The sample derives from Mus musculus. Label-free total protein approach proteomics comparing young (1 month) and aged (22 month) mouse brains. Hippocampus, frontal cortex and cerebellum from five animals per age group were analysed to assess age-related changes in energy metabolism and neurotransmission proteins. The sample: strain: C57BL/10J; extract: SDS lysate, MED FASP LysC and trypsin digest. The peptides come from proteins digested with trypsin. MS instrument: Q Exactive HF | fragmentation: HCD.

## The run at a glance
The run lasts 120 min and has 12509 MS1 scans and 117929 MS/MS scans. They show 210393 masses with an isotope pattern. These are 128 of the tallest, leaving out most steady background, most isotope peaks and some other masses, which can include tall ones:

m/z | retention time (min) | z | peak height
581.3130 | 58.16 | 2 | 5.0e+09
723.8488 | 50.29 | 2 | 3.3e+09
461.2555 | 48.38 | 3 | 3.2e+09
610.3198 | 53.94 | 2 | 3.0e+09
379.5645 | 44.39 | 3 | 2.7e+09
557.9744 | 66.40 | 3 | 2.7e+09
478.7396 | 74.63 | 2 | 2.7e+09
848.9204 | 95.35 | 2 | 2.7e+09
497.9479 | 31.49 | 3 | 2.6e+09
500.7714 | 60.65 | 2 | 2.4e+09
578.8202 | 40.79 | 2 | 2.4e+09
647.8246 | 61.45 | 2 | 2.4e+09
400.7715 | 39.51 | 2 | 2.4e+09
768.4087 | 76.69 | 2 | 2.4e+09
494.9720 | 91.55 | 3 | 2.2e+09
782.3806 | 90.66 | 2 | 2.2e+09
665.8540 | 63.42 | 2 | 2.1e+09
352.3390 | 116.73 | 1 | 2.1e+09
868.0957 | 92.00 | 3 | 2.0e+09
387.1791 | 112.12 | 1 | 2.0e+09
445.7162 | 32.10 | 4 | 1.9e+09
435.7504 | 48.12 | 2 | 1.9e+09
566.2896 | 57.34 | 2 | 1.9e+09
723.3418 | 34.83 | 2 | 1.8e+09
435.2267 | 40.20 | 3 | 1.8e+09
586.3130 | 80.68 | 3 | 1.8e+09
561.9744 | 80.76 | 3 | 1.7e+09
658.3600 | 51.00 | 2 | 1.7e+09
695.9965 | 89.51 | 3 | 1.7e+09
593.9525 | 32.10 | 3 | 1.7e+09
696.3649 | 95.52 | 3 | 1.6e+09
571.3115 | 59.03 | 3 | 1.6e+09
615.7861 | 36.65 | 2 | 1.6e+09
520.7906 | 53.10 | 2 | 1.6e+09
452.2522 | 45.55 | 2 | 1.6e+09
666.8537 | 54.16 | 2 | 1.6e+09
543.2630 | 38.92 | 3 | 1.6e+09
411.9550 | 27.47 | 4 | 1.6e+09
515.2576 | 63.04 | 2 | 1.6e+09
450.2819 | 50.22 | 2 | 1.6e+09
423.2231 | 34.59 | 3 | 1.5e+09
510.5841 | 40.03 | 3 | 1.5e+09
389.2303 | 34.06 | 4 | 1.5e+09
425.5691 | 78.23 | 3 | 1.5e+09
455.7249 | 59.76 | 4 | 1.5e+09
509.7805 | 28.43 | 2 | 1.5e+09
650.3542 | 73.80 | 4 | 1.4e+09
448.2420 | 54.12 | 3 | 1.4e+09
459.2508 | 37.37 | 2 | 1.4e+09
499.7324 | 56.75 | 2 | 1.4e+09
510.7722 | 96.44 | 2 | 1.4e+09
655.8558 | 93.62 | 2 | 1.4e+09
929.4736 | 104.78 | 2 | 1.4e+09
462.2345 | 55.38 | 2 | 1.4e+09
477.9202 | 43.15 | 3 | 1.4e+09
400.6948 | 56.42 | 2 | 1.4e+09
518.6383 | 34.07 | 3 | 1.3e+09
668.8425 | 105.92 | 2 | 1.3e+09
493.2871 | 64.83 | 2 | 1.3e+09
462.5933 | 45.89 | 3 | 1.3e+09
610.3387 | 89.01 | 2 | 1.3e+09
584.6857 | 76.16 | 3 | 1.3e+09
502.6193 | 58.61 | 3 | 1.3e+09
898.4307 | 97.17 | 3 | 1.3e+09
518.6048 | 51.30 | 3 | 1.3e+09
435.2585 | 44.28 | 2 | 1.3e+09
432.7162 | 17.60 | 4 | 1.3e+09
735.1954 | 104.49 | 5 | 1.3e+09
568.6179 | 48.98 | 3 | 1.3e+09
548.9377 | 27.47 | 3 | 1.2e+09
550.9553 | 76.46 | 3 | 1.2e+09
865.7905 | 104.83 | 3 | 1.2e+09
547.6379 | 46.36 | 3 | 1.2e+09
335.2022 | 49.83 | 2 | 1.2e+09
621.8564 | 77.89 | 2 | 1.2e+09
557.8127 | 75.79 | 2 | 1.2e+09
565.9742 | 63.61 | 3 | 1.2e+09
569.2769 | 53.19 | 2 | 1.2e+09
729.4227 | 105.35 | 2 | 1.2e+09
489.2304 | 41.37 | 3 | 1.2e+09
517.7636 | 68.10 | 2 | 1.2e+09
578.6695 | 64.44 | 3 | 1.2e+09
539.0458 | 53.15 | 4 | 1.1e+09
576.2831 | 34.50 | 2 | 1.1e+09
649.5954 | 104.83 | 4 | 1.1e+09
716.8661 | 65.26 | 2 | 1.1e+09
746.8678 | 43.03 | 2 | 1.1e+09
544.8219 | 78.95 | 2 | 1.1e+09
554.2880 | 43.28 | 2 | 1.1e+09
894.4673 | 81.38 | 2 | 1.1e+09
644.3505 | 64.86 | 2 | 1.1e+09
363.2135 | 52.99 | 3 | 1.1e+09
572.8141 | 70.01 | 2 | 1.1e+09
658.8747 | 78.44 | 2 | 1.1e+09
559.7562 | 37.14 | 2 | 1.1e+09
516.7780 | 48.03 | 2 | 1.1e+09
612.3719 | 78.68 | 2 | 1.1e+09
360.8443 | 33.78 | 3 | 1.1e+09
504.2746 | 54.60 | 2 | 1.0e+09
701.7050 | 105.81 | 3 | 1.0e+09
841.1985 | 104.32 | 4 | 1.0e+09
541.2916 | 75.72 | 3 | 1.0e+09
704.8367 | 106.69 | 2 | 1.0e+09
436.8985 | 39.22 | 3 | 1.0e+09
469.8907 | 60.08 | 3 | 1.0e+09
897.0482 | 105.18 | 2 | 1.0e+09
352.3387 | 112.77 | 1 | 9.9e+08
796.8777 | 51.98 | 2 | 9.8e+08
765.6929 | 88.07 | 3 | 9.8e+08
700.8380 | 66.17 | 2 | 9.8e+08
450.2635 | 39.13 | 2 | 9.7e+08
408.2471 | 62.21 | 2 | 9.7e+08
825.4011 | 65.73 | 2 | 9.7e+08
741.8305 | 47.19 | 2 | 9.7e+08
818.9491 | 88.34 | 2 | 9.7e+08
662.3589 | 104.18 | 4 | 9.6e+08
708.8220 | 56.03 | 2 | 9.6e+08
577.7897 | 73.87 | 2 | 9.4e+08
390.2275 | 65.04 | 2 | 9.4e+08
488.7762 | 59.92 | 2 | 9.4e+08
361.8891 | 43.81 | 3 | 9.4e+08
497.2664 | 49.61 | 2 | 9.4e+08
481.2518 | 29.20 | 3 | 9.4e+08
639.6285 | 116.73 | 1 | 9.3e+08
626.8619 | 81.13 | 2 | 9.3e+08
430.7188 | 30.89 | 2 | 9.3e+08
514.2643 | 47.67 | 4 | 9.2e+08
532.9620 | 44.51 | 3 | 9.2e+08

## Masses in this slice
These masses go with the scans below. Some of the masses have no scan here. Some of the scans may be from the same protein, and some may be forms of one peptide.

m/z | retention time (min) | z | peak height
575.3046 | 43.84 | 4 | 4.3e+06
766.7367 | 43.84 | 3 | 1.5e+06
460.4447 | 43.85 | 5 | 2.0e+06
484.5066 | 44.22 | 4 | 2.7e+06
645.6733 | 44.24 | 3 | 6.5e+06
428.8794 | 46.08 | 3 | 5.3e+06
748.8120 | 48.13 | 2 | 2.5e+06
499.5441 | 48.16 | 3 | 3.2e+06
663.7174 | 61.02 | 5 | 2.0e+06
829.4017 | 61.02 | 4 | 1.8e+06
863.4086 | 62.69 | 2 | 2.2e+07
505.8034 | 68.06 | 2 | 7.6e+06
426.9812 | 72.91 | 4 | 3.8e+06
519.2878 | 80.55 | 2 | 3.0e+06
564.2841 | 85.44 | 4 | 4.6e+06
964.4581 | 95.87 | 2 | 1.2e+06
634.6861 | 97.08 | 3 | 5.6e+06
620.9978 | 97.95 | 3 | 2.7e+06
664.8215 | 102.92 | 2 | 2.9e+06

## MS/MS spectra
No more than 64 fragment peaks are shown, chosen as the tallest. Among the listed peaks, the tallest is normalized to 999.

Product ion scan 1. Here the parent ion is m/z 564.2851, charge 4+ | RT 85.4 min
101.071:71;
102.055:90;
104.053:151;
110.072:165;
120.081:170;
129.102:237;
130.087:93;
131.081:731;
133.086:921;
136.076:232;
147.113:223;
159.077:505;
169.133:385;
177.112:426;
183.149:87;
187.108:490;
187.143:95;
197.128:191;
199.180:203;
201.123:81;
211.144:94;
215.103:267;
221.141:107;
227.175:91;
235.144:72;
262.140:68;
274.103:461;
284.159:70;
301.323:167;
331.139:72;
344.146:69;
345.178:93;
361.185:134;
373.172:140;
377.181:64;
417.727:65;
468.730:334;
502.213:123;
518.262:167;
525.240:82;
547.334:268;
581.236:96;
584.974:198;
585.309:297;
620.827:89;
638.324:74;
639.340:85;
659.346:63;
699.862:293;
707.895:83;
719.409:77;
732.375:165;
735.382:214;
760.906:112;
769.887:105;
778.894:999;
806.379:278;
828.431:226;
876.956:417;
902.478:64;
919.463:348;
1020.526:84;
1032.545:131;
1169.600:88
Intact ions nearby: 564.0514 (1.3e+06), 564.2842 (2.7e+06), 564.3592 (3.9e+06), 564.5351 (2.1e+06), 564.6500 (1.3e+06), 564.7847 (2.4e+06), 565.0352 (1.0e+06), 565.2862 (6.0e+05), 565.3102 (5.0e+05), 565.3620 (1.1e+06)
First choice: SADVEPVSASAAHILGEVCRDK
Match probability: 99%
From: Ras GTPase-activating protein 3 (Rasa3, Q60790)
Matched peaks:
y1+: 147.113
y2+: 262.140
y7+: 806.379
y8+: 919.463
y9+: 1032.545
y10+: 1169.600
y10++: 585.309
y11++: 620.827
y13++: 699.862
y14++: 735.382
y15++: 778.894
y16++: 828.431
y17++: 876.956
y17+++: 584.974
b2+: 159.077
b3+: 274.103
b4+: 373.172
b5+: 502.213
y1-H2O+: 129.102
y1-NH3+: 130.087
y15-H2O++: 769.887
a2+: 131.081
a4+: 345.178
int. PV-CO: 169.133
int. VS: 187.108
int. PV: 197.128
int. IL-CO: 199.180
int. DV: 215.103
int. IL: 227.175
int. PVS: 284.159
int. DVE: 344.146
immonium E: 102.055
immonium H: 110.072

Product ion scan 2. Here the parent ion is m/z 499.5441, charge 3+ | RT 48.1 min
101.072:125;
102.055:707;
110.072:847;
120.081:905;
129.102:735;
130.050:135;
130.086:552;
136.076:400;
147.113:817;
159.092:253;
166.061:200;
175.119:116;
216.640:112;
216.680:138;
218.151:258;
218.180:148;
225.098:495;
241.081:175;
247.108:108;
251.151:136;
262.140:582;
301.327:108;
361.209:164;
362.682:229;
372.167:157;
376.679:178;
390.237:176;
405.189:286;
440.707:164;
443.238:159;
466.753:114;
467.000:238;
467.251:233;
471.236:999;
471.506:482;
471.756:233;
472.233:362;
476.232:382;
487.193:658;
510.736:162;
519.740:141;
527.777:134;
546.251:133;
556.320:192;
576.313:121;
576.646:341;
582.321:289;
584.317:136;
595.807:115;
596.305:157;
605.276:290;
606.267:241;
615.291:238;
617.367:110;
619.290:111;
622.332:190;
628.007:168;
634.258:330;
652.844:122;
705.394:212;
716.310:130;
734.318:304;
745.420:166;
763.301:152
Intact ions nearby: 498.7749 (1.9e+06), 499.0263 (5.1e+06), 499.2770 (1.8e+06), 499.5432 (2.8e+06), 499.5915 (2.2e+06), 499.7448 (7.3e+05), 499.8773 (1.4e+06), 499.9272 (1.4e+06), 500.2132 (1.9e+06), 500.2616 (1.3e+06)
First choice: SHFDFEEEDVDK
Match probability: 99%
From: Ras GTPase-activating protein 3 (Rasa3, Q60790)
Matched peaks:
y1+: 147.113
y2+: 262.140
y3+: 361.209
y4+: 476.232
y5+: 605.276
y6+: 734.318
b2+: 225.098
b3+: 372.167
b4+: 487.193
b5+: 634.258
b6+: 763.301
y1-H2O+: 129.102
y1-NH3+: 130.086
y6-H2O+: 716.310
a5+: 606.267
immonium E: 102.055
immonium H: 110.072
immonium F: 120.081

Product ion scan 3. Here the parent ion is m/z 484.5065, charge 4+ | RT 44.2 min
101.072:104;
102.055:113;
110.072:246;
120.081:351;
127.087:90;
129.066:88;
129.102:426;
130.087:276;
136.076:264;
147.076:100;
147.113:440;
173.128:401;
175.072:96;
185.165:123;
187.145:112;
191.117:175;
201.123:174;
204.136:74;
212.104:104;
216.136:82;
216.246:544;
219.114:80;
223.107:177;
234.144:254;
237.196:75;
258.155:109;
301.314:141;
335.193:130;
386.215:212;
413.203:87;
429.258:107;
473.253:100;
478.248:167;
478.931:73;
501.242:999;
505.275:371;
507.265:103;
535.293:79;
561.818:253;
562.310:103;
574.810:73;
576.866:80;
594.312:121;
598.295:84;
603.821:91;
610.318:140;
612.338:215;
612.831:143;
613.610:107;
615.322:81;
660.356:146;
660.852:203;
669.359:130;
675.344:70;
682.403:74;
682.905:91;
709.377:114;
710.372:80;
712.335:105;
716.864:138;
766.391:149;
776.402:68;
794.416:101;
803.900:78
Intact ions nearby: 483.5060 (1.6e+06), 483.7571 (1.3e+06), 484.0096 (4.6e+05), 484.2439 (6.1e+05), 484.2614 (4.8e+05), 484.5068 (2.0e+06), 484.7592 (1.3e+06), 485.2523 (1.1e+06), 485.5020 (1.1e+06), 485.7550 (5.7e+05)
First choice: RTQDPNTIFRGNSLTSK
Match probability: 99%
From: Ras GTPase-activating protein 3 (Rasa3, Q60790)
Matched peaks:
y1+: 147.113
y2+: 234.144
y3+: 335.193
y9++: 505.275
y10++: 561.818
y11++: 612.338
y12++: 669.359
y13+++: 478.931
b2+: 258.155
b3+: 386.215
b4+: 501.242
b5+: 598.295
b6+: 712.335
b10++: 615.322
y1-H2O+: 129.102
y1-NH3+: 130.087
y2-H2O+: 216.136
y11-NH3++: 603.821
y12-H2O++: 660.356
y12-NH3++: 660.852
y13-NH3++: 709.377
y14-H2O++: 766.391
int. SL-CO: 173.128
int. SL: 201.123
int. PN: 212.104
immonium Q: 101.072
immonium F: 120.081

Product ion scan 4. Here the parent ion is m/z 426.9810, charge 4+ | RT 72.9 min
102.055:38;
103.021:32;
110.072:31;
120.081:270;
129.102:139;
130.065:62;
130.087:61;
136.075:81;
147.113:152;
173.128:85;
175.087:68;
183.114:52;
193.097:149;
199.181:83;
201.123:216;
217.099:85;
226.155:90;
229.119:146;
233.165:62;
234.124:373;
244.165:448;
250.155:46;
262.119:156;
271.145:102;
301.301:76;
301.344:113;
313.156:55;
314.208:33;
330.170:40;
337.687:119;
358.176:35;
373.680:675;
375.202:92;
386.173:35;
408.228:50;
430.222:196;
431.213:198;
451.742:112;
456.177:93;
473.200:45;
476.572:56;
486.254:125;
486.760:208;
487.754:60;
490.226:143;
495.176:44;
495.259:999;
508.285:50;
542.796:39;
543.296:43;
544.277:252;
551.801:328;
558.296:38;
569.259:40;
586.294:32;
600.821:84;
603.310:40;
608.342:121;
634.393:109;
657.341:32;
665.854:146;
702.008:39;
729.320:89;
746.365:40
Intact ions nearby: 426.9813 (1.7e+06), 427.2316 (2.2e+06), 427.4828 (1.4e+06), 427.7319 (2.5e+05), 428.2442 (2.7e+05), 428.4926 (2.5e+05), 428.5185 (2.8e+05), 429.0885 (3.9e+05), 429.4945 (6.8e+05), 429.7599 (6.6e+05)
First choice: NFLDLISSSGRRDPK
Match probability: 99%
From: Ras GTPase-activating protein 3 (Rasa3, Q60790)
Matched peaks:
y1+: 147.113
y2+: 244.165
y7++: 408.228
y8++: 451.742
y9++: 495.259
y10++: 551.801
y11++: 608.342
y12++: 665.854
b2+: 262.119
b3+: 375.202
b4+: 490.226
b5+: 603.310
y1-H2O+: 129.102
y1-NH3+: 130.087
y2-H2O+: 226.155
y9-H2O++: 486.254
y10-H2O++: 542.796
y10-NH3++: 543.296
y12-NH3++: 657.341
b3-NH3+: 358.176
b4-NH3+: 473.200
b5-NH3+: 586.294
a2+: 234.124
int. IS-CO: 173.128
int. IS-H2O: 183.114
int. IS: 201.123
int. LD: 229.119
int. LIS: 314.208
immonium F: 120.081

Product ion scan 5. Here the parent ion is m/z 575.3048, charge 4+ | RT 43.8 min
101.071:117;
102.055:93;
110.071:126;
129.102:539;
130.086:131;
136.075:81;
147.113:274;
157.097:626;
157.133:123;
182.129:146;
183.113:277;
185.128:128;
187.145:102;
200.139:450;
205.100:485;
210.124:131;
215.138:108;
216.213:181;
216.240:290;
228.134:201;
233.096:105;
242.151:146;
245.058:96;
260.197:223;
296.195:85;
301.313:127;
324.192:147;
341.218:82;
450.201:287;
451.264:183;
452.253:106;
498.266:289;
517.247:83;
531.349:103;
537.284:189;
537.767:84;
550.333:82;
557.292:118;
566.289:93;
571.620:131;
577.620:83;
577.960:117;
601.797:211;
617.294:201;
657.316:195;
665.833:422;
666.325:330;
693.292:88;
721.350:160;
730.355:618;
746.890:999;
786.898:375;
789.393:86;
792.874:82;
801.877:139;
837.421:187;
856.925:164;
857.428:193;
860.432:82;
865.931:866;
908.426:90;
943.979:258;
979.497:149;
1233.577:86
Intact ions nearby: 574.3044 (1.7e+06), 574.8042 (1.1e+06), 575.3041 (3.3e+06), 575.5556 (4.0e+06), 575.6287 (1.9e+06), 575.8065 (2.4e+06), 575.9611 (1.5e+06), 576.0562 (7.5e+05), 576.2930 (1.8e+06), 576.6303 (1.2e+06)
First choice: QVIAGVGTLEQEHAQYRRDK
Match probability: 99%
From: Ras GTPase-activating protein 3 (Rasa3, Q60790)
Matched peaks:
y1+: 147.113
y8++: 537.284
y10++: 665.833
y11++: 730.355
y12++: 786.898
y13++: 837.421
y14++: 865.931
y14+++: 577.620
y16++: 943.979
y17++: 979.497
b2+: 228.134
b3+: 341.218
y1-H2O+: 129.102
y1-NH3+: 130.086
y10-NH3++: 657.316
y11-H2O++: 721.350
y14-H2O++: 856.925
b2-H2O+: 210.124
b3-NH3+: 324.192
b5-H2O+: 451.264
b5-NH3+: 452.253
b6-H2O+: 550.333
a1+: 101.071
a2+: 200.139
int. GV: 157.097
int. IA-CO: 157.133
int. IA: 185.128
int. TL-CO: 187.145
int. TL: 215.138
int. IAG: 242.151
immonium E: 102.055
immonium H: 110.071
immonium Y: 136.075
y14+++ M+1: 577.960
y14-H2O++ M+1: 857.428

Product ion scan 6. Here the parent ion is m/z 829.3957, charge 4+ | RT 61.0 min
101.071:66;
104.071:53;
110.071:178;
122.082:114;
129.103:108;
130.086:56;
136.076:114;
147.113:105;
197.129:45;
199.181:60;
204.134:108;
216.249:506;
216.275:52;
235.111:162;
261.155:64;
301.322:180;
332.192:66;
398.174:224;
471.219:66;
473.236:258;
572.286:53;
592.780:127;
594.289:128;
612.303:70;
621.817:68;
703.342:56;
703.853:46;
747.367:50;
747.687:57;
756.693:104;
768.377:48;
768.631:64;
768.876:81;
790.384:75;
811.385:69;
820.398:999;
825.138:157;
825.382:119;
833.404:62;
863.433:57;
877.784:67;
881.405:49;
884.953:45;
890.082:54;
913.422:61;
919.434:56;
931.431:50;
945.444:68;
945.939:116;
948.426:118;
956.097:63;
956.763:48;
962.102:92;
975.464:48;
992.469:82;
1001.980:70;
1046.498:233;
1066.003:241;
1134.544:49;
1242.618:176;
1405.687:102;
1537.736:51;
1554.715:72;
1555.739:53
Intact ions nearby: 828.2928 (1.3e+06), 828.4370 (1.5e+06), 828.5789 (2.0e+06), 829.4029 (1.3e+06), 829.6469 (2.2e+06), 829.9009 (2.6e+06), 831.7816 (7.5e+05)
First choice: EDLQRYHNRDTWFQLQHVDADSEVQGK
Match probability: 90%
From: Ras GTPase-activating protein 3 (Rasa3, Q60790)
Matched peaks:
y1+: 147.113
y2+: 204.134
y3+: 332.192
y8+: 833.404
y9+: 948.426
y11++: 592.780
b13++: 881.405
b14++: 945.444
b15++: 1001.980
b16++: 1066.003
b17++: 1134.544
b17+++: 756.693
b21+++: 890.082
b23+++: 962.102
y1-H2O+: 129.103
y1-NH3+: 130.086
y14-H2O++: 768.377
y14-NH3++: 768.876
prec-NH3++++: 825.138
immonium Q: 101.071
immonium H: 110.071
immonium Y: 136.076
prec-NH3++++ M+1: 825.382
b14++ M+1: 945.939

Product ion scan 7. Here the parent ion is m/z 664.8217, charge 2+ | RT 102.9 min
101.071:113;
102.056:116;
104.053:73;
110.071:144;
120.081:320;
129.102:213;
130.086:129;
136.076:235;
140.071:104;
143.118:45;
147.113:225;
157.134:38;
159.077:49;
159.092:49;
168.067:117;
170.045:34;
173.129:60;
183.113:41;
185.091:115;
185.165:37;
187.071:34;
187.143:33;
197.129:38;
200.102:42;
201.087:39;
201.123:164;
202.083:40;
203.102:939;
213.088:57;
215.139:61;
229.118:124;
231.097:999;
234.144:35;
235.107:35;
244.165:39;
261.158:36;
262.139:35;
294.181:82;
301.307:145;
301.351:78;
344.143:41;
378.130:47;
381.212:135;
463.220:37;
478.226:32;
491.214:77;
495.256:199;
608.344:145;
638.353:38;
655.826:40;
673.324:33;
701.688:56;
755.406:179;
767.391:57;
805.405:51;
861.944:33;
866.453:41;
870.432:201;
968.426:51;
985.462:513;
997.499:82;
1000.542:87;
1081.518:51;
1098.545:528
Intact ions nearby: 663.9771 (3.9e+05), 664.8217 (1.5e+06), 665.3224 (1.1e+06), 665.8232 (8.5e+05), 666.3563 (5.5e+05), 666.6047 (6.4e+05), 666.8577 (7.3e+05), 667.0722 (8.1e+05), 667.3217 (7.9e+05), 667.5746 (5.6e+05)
First choice: TEIDDFLNSFK
Match probability: 99%
From: Vacuolar protein sorting-associated protein 37A (Vps37a, Q8CHS8)
Matched peaks:
y1+: 147.113
y2+: 294.181
y3+: 381.212
y4+: 495.256
y5+: 608.344
y6+: 755.406
y7+: 870.432
y8+: 985.462
y9+: 1098.545
b2+: 231.097
y1-H2O+: 129.102
y1-NH3+: 130.086
y4-NH3+: 478.226
y8-NH3+: 968.426
y9-NH3+: 1081.518
b2-H2O+: 213.088
a2+: 203.102
int. ID-CO: 201.123
int. NS: 202.083
int. ID: 229.118
int. SF: 235.107
int. FL: 261.158
int. IDD: 344.143
int. DDF: 378.130
int. IDDF: 491.214
immonium E: 102.056
immonium F: 120.081

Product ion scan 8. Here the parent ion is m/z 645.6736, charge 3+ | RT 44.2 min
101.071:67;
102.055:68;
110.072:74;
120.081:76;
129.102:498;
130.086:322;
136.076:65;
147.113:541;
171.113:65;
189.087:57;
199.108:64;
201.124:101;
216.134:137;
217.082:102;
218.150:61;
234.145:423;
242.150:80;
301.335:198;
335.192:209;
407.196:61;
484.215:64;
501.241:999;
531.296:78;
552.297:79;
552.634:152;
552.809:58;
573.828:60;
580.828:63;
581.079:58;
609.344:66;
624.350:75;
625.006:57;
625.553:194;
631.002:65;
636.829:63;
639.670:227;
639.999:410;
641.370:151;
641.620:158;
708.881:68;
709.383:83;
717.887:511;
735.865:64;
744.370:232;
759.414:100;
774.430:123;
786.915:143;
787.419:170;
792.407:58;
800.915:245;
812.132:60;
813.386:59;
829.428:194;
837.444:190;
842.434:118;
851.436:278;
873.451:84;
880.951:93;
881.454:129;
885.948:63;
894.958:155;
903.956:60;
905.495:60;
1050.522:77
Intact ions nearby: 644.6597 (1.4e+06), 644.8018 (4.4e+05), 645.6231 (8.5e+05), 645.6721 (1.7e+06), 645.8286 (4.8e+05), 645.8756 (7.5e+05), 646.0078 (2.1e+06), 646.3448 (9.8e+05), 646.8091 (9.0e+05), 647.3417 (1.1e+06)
Same neutral mass as scan 3, in a different charge state and at about the same time. Recurring here: that scan's b4+, y1+, y2+ and y3+.
First choice: RTQDPNTIFRGNSLTSK
Match probability: 90%
From: Ras GTPase-activating protein 3 (Rasa3, Q60790)
Matched peaks:
y1+: 147.113
y2+: 234.145
y3+: 335.192
y13++: 717.887
b4+: 501.241
b7+: 813.386
b7++: 407.196
b13++: 744.370
b14++: 800.915
b15++: 851.436
b16++: 894.958
y1-H2O+: 129.102
y1-NH3+: 130.086
y2-H2O+: 216.134
y10-H2O++: 552.809
y13-H2O++: 708.881
y16-H2O++: 880.951
b4-NH3+: 484.215
b14-NH3++: 792.407
b15-H2O++: 842.434
b16-H2O++: 885.948
prec-H2O+++: 639.670
prec-NH3+++: 639.999
int. TS: 189.087
int. SL: 201.124
immonium Q: 101.071
immonium F: 120.081
y13-H2O++ M+1: 709.383
y16-H2O++ M+1: 881.454

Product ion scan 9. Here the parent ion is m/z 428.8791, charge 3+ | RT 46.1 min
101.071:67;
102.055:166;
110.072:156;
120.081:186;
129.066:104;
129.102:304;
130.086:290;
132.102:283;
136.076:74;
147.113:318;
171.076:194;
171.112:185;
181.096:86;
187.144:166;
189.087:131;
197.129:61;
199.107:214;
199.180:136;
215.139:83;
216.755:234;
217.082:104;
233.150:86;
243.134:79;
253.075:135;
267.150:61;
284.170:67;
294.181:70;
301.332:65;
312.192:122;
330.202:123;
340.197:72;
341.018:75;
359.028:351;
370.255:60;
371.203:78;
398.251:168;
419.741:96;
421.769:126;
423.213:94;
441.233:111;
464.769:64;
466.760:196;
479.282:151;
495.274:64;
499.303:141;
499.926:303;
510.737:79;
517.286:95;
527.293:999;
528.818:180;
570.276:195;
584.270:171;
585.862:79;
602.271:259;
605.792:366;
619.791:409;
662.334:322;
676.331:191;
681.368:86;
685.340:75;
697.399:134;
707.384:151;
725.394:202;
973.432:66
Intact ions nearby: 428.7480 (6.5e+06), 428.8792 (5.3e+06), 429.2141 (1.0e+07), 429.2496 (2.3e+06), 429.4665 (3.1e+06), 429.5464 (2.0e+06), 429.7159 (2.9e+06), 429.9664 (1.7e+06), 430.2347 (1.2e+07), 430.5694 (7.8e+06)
First choice: PTIEEICQSHK
Match probability: 99%
From: Ras GTPase-activating protein 3 (Rasa3, Q60790)
Matched peaks:
y1+: 147.113
y2+: 284.170
y3+: 371.203
y5+: 602.271
y8+: 973.432
b2+: 199.107
b3+: 312.192
b4+: 441.233
b5+: 570.276
y1-H2O+: 129.102
y1-NH3+: 130.086
b2-H2O+: 181.096
b3-H2O+: 294.181
a2+: 171.112
immonium Q: 101.071
immonium E: 102.055
immonium H: 110.072

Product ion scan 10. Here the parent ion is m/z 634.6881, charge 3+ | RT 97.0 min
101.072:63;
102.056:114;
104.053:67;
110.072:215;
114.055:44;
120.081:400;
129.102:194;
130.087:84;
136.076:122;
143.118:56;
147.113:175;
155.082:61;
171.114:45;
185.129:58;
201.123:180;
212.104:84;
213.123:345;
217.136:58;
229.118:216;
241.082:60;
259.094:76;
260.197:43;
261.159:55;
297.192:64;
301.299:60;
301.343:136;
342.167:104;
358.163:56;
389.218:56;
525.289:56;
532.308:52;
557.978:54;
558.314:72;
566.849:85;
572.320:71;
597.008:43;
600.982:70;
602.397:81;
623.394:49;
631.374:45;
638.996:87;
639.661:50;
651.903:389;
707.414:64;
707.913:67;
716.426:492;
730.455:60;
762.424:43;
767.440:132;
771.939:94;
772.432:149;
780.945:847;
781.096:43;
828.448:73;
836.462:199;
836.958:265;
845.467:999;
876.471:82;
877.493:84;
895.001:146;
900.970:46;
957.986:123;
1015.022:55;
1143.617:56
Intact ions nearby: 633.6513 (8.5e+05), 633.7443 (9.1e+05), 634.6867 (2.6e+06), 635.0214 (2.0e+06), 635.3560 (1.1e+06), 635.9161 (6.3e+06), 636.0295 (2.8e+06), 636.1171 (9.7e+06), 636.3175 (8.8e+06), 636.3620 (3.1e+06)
First choice: (ac)-AVEEEGLRVFQSVRIK
Match probability: 99%
From: Ras GTPase-activating protein 3 (Rasa3, Q60790)
Matched peaks:
y1+: 147.113
y2+: 260.197
y5+: 602.397
y6+: 730.455
y9++: 566.849
y10++: 623.394
y11++: 651.903
y12++: 716.426
y13++: 780.945
y14++: 845.467
y15++: 895.001
y15+++: 597.008
b1+: 114.055
b2+: 213.123
b3+: 342.167
y1-H2O+: 129.102
y1-NH3+: 130.087
y12-H2O++: 707.414
y12-NH3++: 707.913
y13-H2O++: 771.939
y13-NH3++: 772.432
y14-H2O++: 836.462
y14-NH3++: 836.958
a2+: 185.129
int. GL-CO: 143.118
int. GL: 171.114
int. VE-CO: 201.123
int. VE: 229.118
int. EE-H2O: 241.082
int. EE: 259.094
int. VEE: 358.163
immonium Q: 101.072
immonium E: 102.056
immonium F: 120.081

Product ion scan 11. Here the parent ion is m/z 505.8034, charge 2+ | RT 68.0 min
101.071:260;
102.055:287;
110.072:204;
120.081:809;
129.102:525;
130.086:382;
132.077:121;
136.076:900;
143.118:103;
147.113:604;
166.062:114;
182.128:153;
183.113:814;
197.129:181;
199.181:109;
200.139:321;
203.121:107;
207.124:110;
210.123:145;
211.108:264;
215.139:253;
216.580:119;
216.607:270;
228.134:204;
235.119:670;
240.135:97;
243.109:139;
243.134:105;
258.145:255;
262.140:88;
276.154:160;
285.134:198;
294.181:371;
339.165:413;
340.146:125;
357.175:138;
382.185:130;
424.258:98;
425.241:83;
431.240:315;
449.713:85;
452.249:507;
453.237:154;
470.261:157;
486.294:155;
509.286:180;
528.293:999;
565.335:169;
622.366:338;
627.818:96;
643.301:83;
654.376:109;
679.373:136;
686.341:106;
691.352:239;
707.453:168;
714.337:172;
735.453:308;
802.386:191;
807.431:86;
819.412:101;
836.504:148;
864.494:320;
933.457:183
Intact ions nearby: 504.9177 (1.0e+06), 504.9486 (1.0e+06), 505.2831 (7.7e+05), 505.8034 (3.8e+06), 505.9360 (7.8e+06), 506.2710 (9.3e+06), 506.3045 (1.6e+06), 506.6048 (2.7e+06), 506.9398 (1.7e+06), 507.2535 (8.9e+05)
First choice: (pyro)-QLRQLLEK
Match probability: 65%
From: Noelin (Olfm1, O88998) (or a close relative), if the peptide is right
Matched peaks:
y1+: 147.113
y2+: 276.154
b4+: 509.286
b5+: 622.366
b6+: 735.453
b7+: 864.494
y1-H2O+: 129.102
y1-NH3+: 130.086
y2-H2O+: 258.145
a2+: 197.129
a6+: 707.453
a7+: 836.504
immonium Q: 101.071
immonium E: 102.055
Probably co-isolated: QVEILNQYPHFK/3 at m/z 505.94, with b2+ 228.134, y2+ 294.181, b3+ 357.175, y3+ 431.240, b4+ 470.261, y4+ 528.293, y5+ 691.352, y6+ 819.412, y7+ 933.457

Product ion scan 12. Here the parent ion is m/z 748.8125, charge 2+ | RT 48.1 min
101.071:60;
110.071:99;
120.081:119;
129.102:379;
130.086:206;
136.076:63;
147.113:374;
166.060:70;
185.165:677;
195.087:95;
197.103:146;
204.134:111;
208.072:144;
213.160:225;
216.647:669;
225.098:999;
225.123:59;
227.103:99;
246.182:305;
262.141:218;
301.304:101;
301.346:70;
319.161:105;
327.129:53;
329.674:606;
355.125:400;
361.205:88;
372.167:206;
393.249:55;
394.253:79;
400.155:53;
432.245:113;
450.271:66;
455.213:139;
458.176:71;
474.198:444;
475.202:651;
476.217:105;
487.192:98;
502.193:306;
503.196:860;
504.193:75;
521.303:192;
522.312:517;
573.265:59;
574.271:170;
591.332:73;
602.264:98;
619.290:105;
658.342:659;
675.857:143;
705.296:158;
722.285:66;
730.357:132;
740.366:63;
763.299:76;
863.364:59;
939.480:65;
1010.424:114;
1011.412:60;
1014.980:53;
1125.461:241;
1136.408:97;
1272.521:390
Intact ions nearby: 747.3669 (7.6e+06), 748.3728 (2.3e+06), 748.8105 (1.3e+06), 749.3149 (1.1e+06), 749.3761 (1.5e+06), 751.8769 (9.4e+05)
Same neutral mass as scan 2, in a different charge state and at about the same time. The peaks in common include scan 2's b2+, b3+, b4+, b6+, y1+, y2+ and y3+.
First choice: SHFDFEEEDVDK
Match probability: 99%
From: Ras GTPase-activating protein 3 (Rasa3, Q60790)
Matched peaks:
y1+: 147.113
y2+: 262.141
y3+: 361.205
y7+: 863.364
y8+: 1010.424
y9+: 1125.461
y10+: 1272.521
y11++: 705.296
b2+: 225.098
b3+: 372.167
b4+: 487.192
b6+: 763.299
b9+: 1136.408
y1-H2O+: 129.102
y1-NH3+: 130.086
b8-H2O++: 502.193
a2+: 197.103
immonium H: 110.071
immonium F: 120.081

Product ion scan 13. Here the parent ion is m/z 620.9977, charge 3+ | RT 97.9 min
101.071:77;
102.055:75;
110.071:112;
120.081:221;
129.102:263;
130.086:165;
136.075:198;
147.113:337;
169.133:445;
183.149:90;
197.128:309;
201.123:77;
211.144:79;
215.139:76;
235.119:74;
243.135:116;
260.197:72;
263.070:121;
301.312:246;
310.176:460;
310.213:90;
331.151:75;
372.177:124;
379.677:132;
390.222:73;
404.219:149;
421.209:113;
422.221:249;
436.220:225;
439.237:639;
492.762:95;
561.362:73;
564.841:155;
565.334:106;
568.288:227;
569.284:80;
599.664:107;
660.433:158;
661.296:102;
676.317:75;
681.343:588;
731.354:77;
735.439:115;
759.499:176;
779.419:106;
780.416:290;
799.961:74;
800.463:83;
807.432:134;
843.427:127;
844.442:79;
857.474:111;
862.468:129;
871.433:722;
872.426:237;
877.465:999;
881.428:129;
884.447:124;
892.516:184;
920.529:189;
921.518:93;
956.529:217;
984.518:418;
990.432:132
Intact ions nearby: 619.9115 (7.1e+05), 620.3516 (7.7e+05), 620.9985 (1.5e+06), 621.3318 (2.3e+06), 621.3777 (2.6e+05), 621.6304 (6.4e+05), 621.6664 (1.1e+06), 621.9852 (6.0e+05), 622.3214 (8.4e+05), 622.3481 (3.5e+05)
First choice: M(ox)DELRPLIPVLEEYK
Match probability: 99%
From: Noelin (Olfm1, O88998)
Matched peaks:
y1+: 147.113
y2+: 310.176
y5+: 681.343
y6+: 780.416
y7+: 877.465
y7++: 439.237
y12++: 735.439
y13++: 799.961
y14++: 857.474
b2+: 263.070
b5+: 661.296
b5++: 331.151
b6++: 379.677
b7+: 871.433
b7++: 436.220
b8+: 984.518
b8++: 492.762
y1-H2O+: 129.102
y1-NH3+: 130.086
y3-H2O+: 421.209
b7-CH4SO+: 807.432
a8+: 956.529
prec-CH4SO+++: 599.664
int. PV-CO: 169.133
int. PL-CO: 183.149
int. PV: 197.128
int. PL: 211.144
int. EL-CO: 215.139
int. EL: 243.135
int. IPV: 310.213
int. LEE: 372.177
immonium E: 102.055
immonium Y: 136.075
y13++ M+1: 800.463

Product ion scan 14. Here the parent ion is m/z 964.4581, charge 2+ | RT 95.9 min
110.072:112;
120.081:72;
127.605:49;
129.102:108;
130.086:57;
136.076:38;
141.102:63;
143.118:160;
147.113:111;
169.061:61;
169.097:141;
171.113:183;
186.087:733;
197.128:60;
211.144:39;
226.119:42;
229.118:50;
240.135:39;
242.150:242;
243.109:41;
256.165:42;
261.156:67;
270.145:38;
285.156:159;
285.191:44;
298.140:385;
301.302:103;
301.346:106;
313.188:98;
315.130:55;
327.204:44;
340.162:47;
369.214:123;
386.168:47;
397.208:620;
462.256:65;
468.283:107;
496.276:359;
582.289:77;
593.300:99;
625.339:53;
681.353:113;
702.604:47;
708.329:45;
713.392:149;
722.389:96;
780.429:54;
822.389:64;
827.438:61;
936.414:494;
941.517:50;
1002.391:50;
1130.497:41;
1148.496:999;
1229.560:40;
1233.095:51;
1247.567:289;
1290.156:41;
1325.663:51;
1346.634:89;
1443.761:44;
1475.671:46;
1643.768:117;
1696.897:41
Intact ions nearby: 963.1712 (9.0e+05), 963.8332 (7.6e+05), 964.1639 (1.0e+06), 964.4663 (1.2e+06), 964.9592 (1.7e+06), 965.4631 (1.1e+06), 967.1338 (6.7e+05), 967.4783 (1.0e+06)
First choice: GQVPAEVVPDPMDMSLDK
Match probability: 99%
From: CAP-Gly domain-containing linker protein 3 (Clip3, B9EHT4)
Matched peaks:
y1+: 147.113
y4+: 462.256
y5+: 593.300
y6+: 708.329
y8+: 936.414
y10+: 1148.496
y11+: 1247.567
y12+: 1346.634
y13+: 1475.671
y15+: 1643.768
y15++: 822.389
b2+: 186.087
b3+: 285.156
b6+: 582.289
b7+: 681.353
b8+: 780.429
y1-H2O+: 129.102
y1-NH3+: 130.086
y10-H2O+: 1130.497
y11-H2O+: 1229.560
b2-NH3+: 169.061
int. PA-CO: 141.102
int. PA: 169.097
int. VP: 197.128
int. EV: 229.118
int. PAE: 298.140
int. VPAE: 397.208
int. PAEVV: 496.276

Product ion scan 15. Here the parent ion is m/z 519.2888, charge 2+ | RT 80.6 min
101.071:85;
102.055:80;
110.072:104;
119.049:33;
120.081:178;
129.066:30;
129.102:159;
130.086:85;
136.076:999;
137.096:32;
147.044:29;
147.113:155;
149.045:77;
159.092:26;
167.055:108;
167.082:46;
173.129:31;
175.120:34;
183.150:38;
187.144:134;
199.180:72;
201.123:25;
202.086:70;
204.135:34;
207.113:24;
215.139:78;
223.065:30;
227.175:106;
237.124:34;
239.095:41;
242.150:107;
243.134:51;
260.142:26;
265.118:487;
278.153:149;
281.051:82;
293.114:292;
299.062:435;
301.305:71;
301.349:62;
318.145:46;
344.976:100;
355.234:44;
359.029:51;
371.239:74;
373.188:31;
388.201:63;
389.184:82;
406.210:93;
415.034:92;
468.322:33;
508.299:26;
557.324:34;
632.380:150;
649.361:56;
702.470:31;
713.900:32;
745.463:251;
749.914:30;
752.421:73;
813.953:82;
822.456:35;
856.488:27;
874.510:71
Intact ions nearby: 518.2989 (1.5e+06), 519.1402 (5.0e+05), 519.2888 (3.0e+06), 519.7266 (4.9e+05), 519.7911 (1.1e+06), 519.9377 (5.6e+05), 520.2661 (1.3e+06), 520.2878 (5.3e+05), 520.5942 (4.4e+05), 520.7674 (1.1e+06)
First choice: YELLLQMK
Match probability: 99%
From: Vacuolar protein sorting-associated protein 37A (Vps37a, Q8CHS8)
Matched peaks:
y1+: 147.113
y2+: 278.153
y3+: 406.210
y5+: 632.380
y6+: 745.463
y7+: 874.510
b2+: 293.114
y1-H2O+: 129.102
y1-NH3+: 130.086
y2-H2O+: 260.142
y3-H2O+: 388.201
y3-NH3+: 389.184
a2+: 265.118
int. LL-CO: 199.180
int. EL-CO: 215.139
int. LL: 227.175
int. LQ: 242.150
int. EL: 243.134
int. LLQ: 355.234
int. LQM: 373.188
immonium Q: 101.071
immonium E: 102.055
immonium Y: 136.076

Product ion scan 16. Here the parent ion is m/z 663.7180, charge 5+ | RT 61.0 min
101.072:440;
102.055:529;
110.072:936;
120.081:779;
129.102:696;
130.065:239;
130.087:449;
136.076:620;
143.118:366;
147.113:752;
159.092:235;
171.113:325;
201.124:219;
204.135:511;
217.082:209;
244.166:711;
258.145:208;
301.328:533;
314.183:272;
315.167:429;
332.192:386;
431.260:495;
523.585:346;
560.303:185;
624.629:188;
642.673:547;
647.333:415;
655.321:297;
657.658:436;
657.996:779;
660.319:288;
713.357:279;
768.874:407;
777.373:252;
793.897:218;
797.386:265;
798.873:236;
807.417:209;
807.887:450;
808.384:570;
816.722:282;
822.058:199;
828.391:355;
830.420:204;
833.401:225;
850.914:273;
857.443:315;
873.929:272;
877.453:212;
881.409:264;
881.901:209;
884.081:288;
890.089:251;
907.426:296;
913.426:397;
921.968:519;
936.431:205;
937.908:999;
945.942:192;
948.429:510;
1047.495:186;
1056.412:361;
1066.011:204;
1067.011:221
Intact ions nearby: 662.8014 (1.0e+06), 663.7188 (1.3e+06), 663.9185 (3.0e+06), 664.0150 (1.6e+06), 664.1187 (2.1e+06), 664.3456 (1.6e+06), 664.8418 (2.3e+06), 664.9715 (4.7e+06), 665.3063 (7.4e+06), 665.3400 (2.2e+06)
Same neutral mass as scan 6, in a different charge state and at about the same time. Shared peaks include scan 6's b13++, b16++, b21+++, y1+, y2+, y3+, y8+ and y9+.
First choice: EDLQRYHNRDTWFQLQHVDADSEVQGK
Match probability: 99%
From: Ras GTPase-activating protein 3 (Rasa3, Q60790)
Matched peaks:
y1+: 147.113
y2+: 204.135
y3+: 332.192
y4+: 431.260
y5+: 560.303
y6+: 647.333
y8+: 833.401
y9+: 948.429
y10+: 1047.495
y13++: 713.357
y14++: 777.373
y15++: 850.914
b12++: 807.887
b13++: 881.409
b16++: 1066.011
b21+++: 890.089
y1-H2O+: 129.102
y1-NH3+: 130.087
y3-H2O+: 314.183
y3-NH3+: 315.167
y14-NH3++: 768.874
b12-H2O++: 798.873
b14-H2O++: 936.431
a1+: 102.055
a2+: 217.082
prec-NH3^5: 660.319
immonium Q: 101.072
immonium H: 110.072
immonium F: 120.081
immonium Y: 136.076
immonium W: 159.092
b12++ M+1: 808.384

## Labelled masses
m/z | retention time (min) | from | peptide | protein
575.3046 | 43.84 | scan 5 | QVIAGVGTLEQEHAQYRRDK | Rasa3
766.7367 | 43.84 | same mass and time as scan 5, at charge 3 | QVIAGVGTLEQEHAQYRRDK | Rasa3
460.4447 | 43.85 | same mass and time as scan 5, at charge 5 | QVIAGVGTLEQEHAQYRRDK | Rasa3
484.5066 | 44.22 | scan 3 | RTQDPNTIFRGNSLTSK | Rasa3
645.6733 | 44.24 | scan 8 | RTQDPNTIFRGNSLTSK | Rasa3
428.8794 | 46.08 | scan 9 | PTIEEICQSHK | Rasa3
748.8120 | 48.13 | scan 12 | SHFDFEEEDVDK | Rasa3
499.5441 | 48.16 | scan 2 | SHFDFEEEDVDK | Rasa3
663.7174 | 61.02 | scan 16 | EDLQRYHNRDTWFQLQHVDADSEVQGK | Rasa3
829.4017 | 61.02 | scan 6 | EDLQRYHNRDTWFQLQHVDADSEVQGK | Rasa3
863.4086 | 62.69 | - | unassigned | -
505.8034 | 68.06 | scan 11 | (pyro)-QLRQLLEK (uncertain) | Olfm1 (or a close relative), if the peptide is right
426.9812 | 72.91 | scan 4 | NFLDLISSSGRRDPK | Rasa3
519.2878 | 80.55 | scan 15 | YELLLQMK | Vps37a
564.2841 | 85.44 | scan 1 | SADVEPVSASAAHILGEVCRDK | Rasa3
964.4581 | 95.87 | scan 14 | GQVPAEVVPDPMDMSLDK | Clip3
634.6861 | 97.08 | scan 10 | (ac)-AVEEEGLRVFQSVRIK | Rasa3
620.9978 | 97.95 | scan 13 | M(ox)DELRPLIPVLEEYK | Olfm1
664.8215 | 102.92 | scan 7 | TEIDDFLNSFK | Vps37a

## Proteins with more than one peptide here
- Scans 1, 2, 3, 4, 5, 6, 8, 9, 10, 12 and 16: 8 peptides of Ras GTPase-activating protein 3 (Rasa3, Q60790). These scans cover residues 2-17, 100-126, 212-223, 310-331, 362-378, 398-408, 556-570 and 782-801 of its 834 residues.
- Scans 7 and 15: 2 peptides of Vacuolar protein sorting-associated protein 37A (Vps37a, Q8CHS8). These scans cover residues 301-308 and 357-367 of its 397 residues.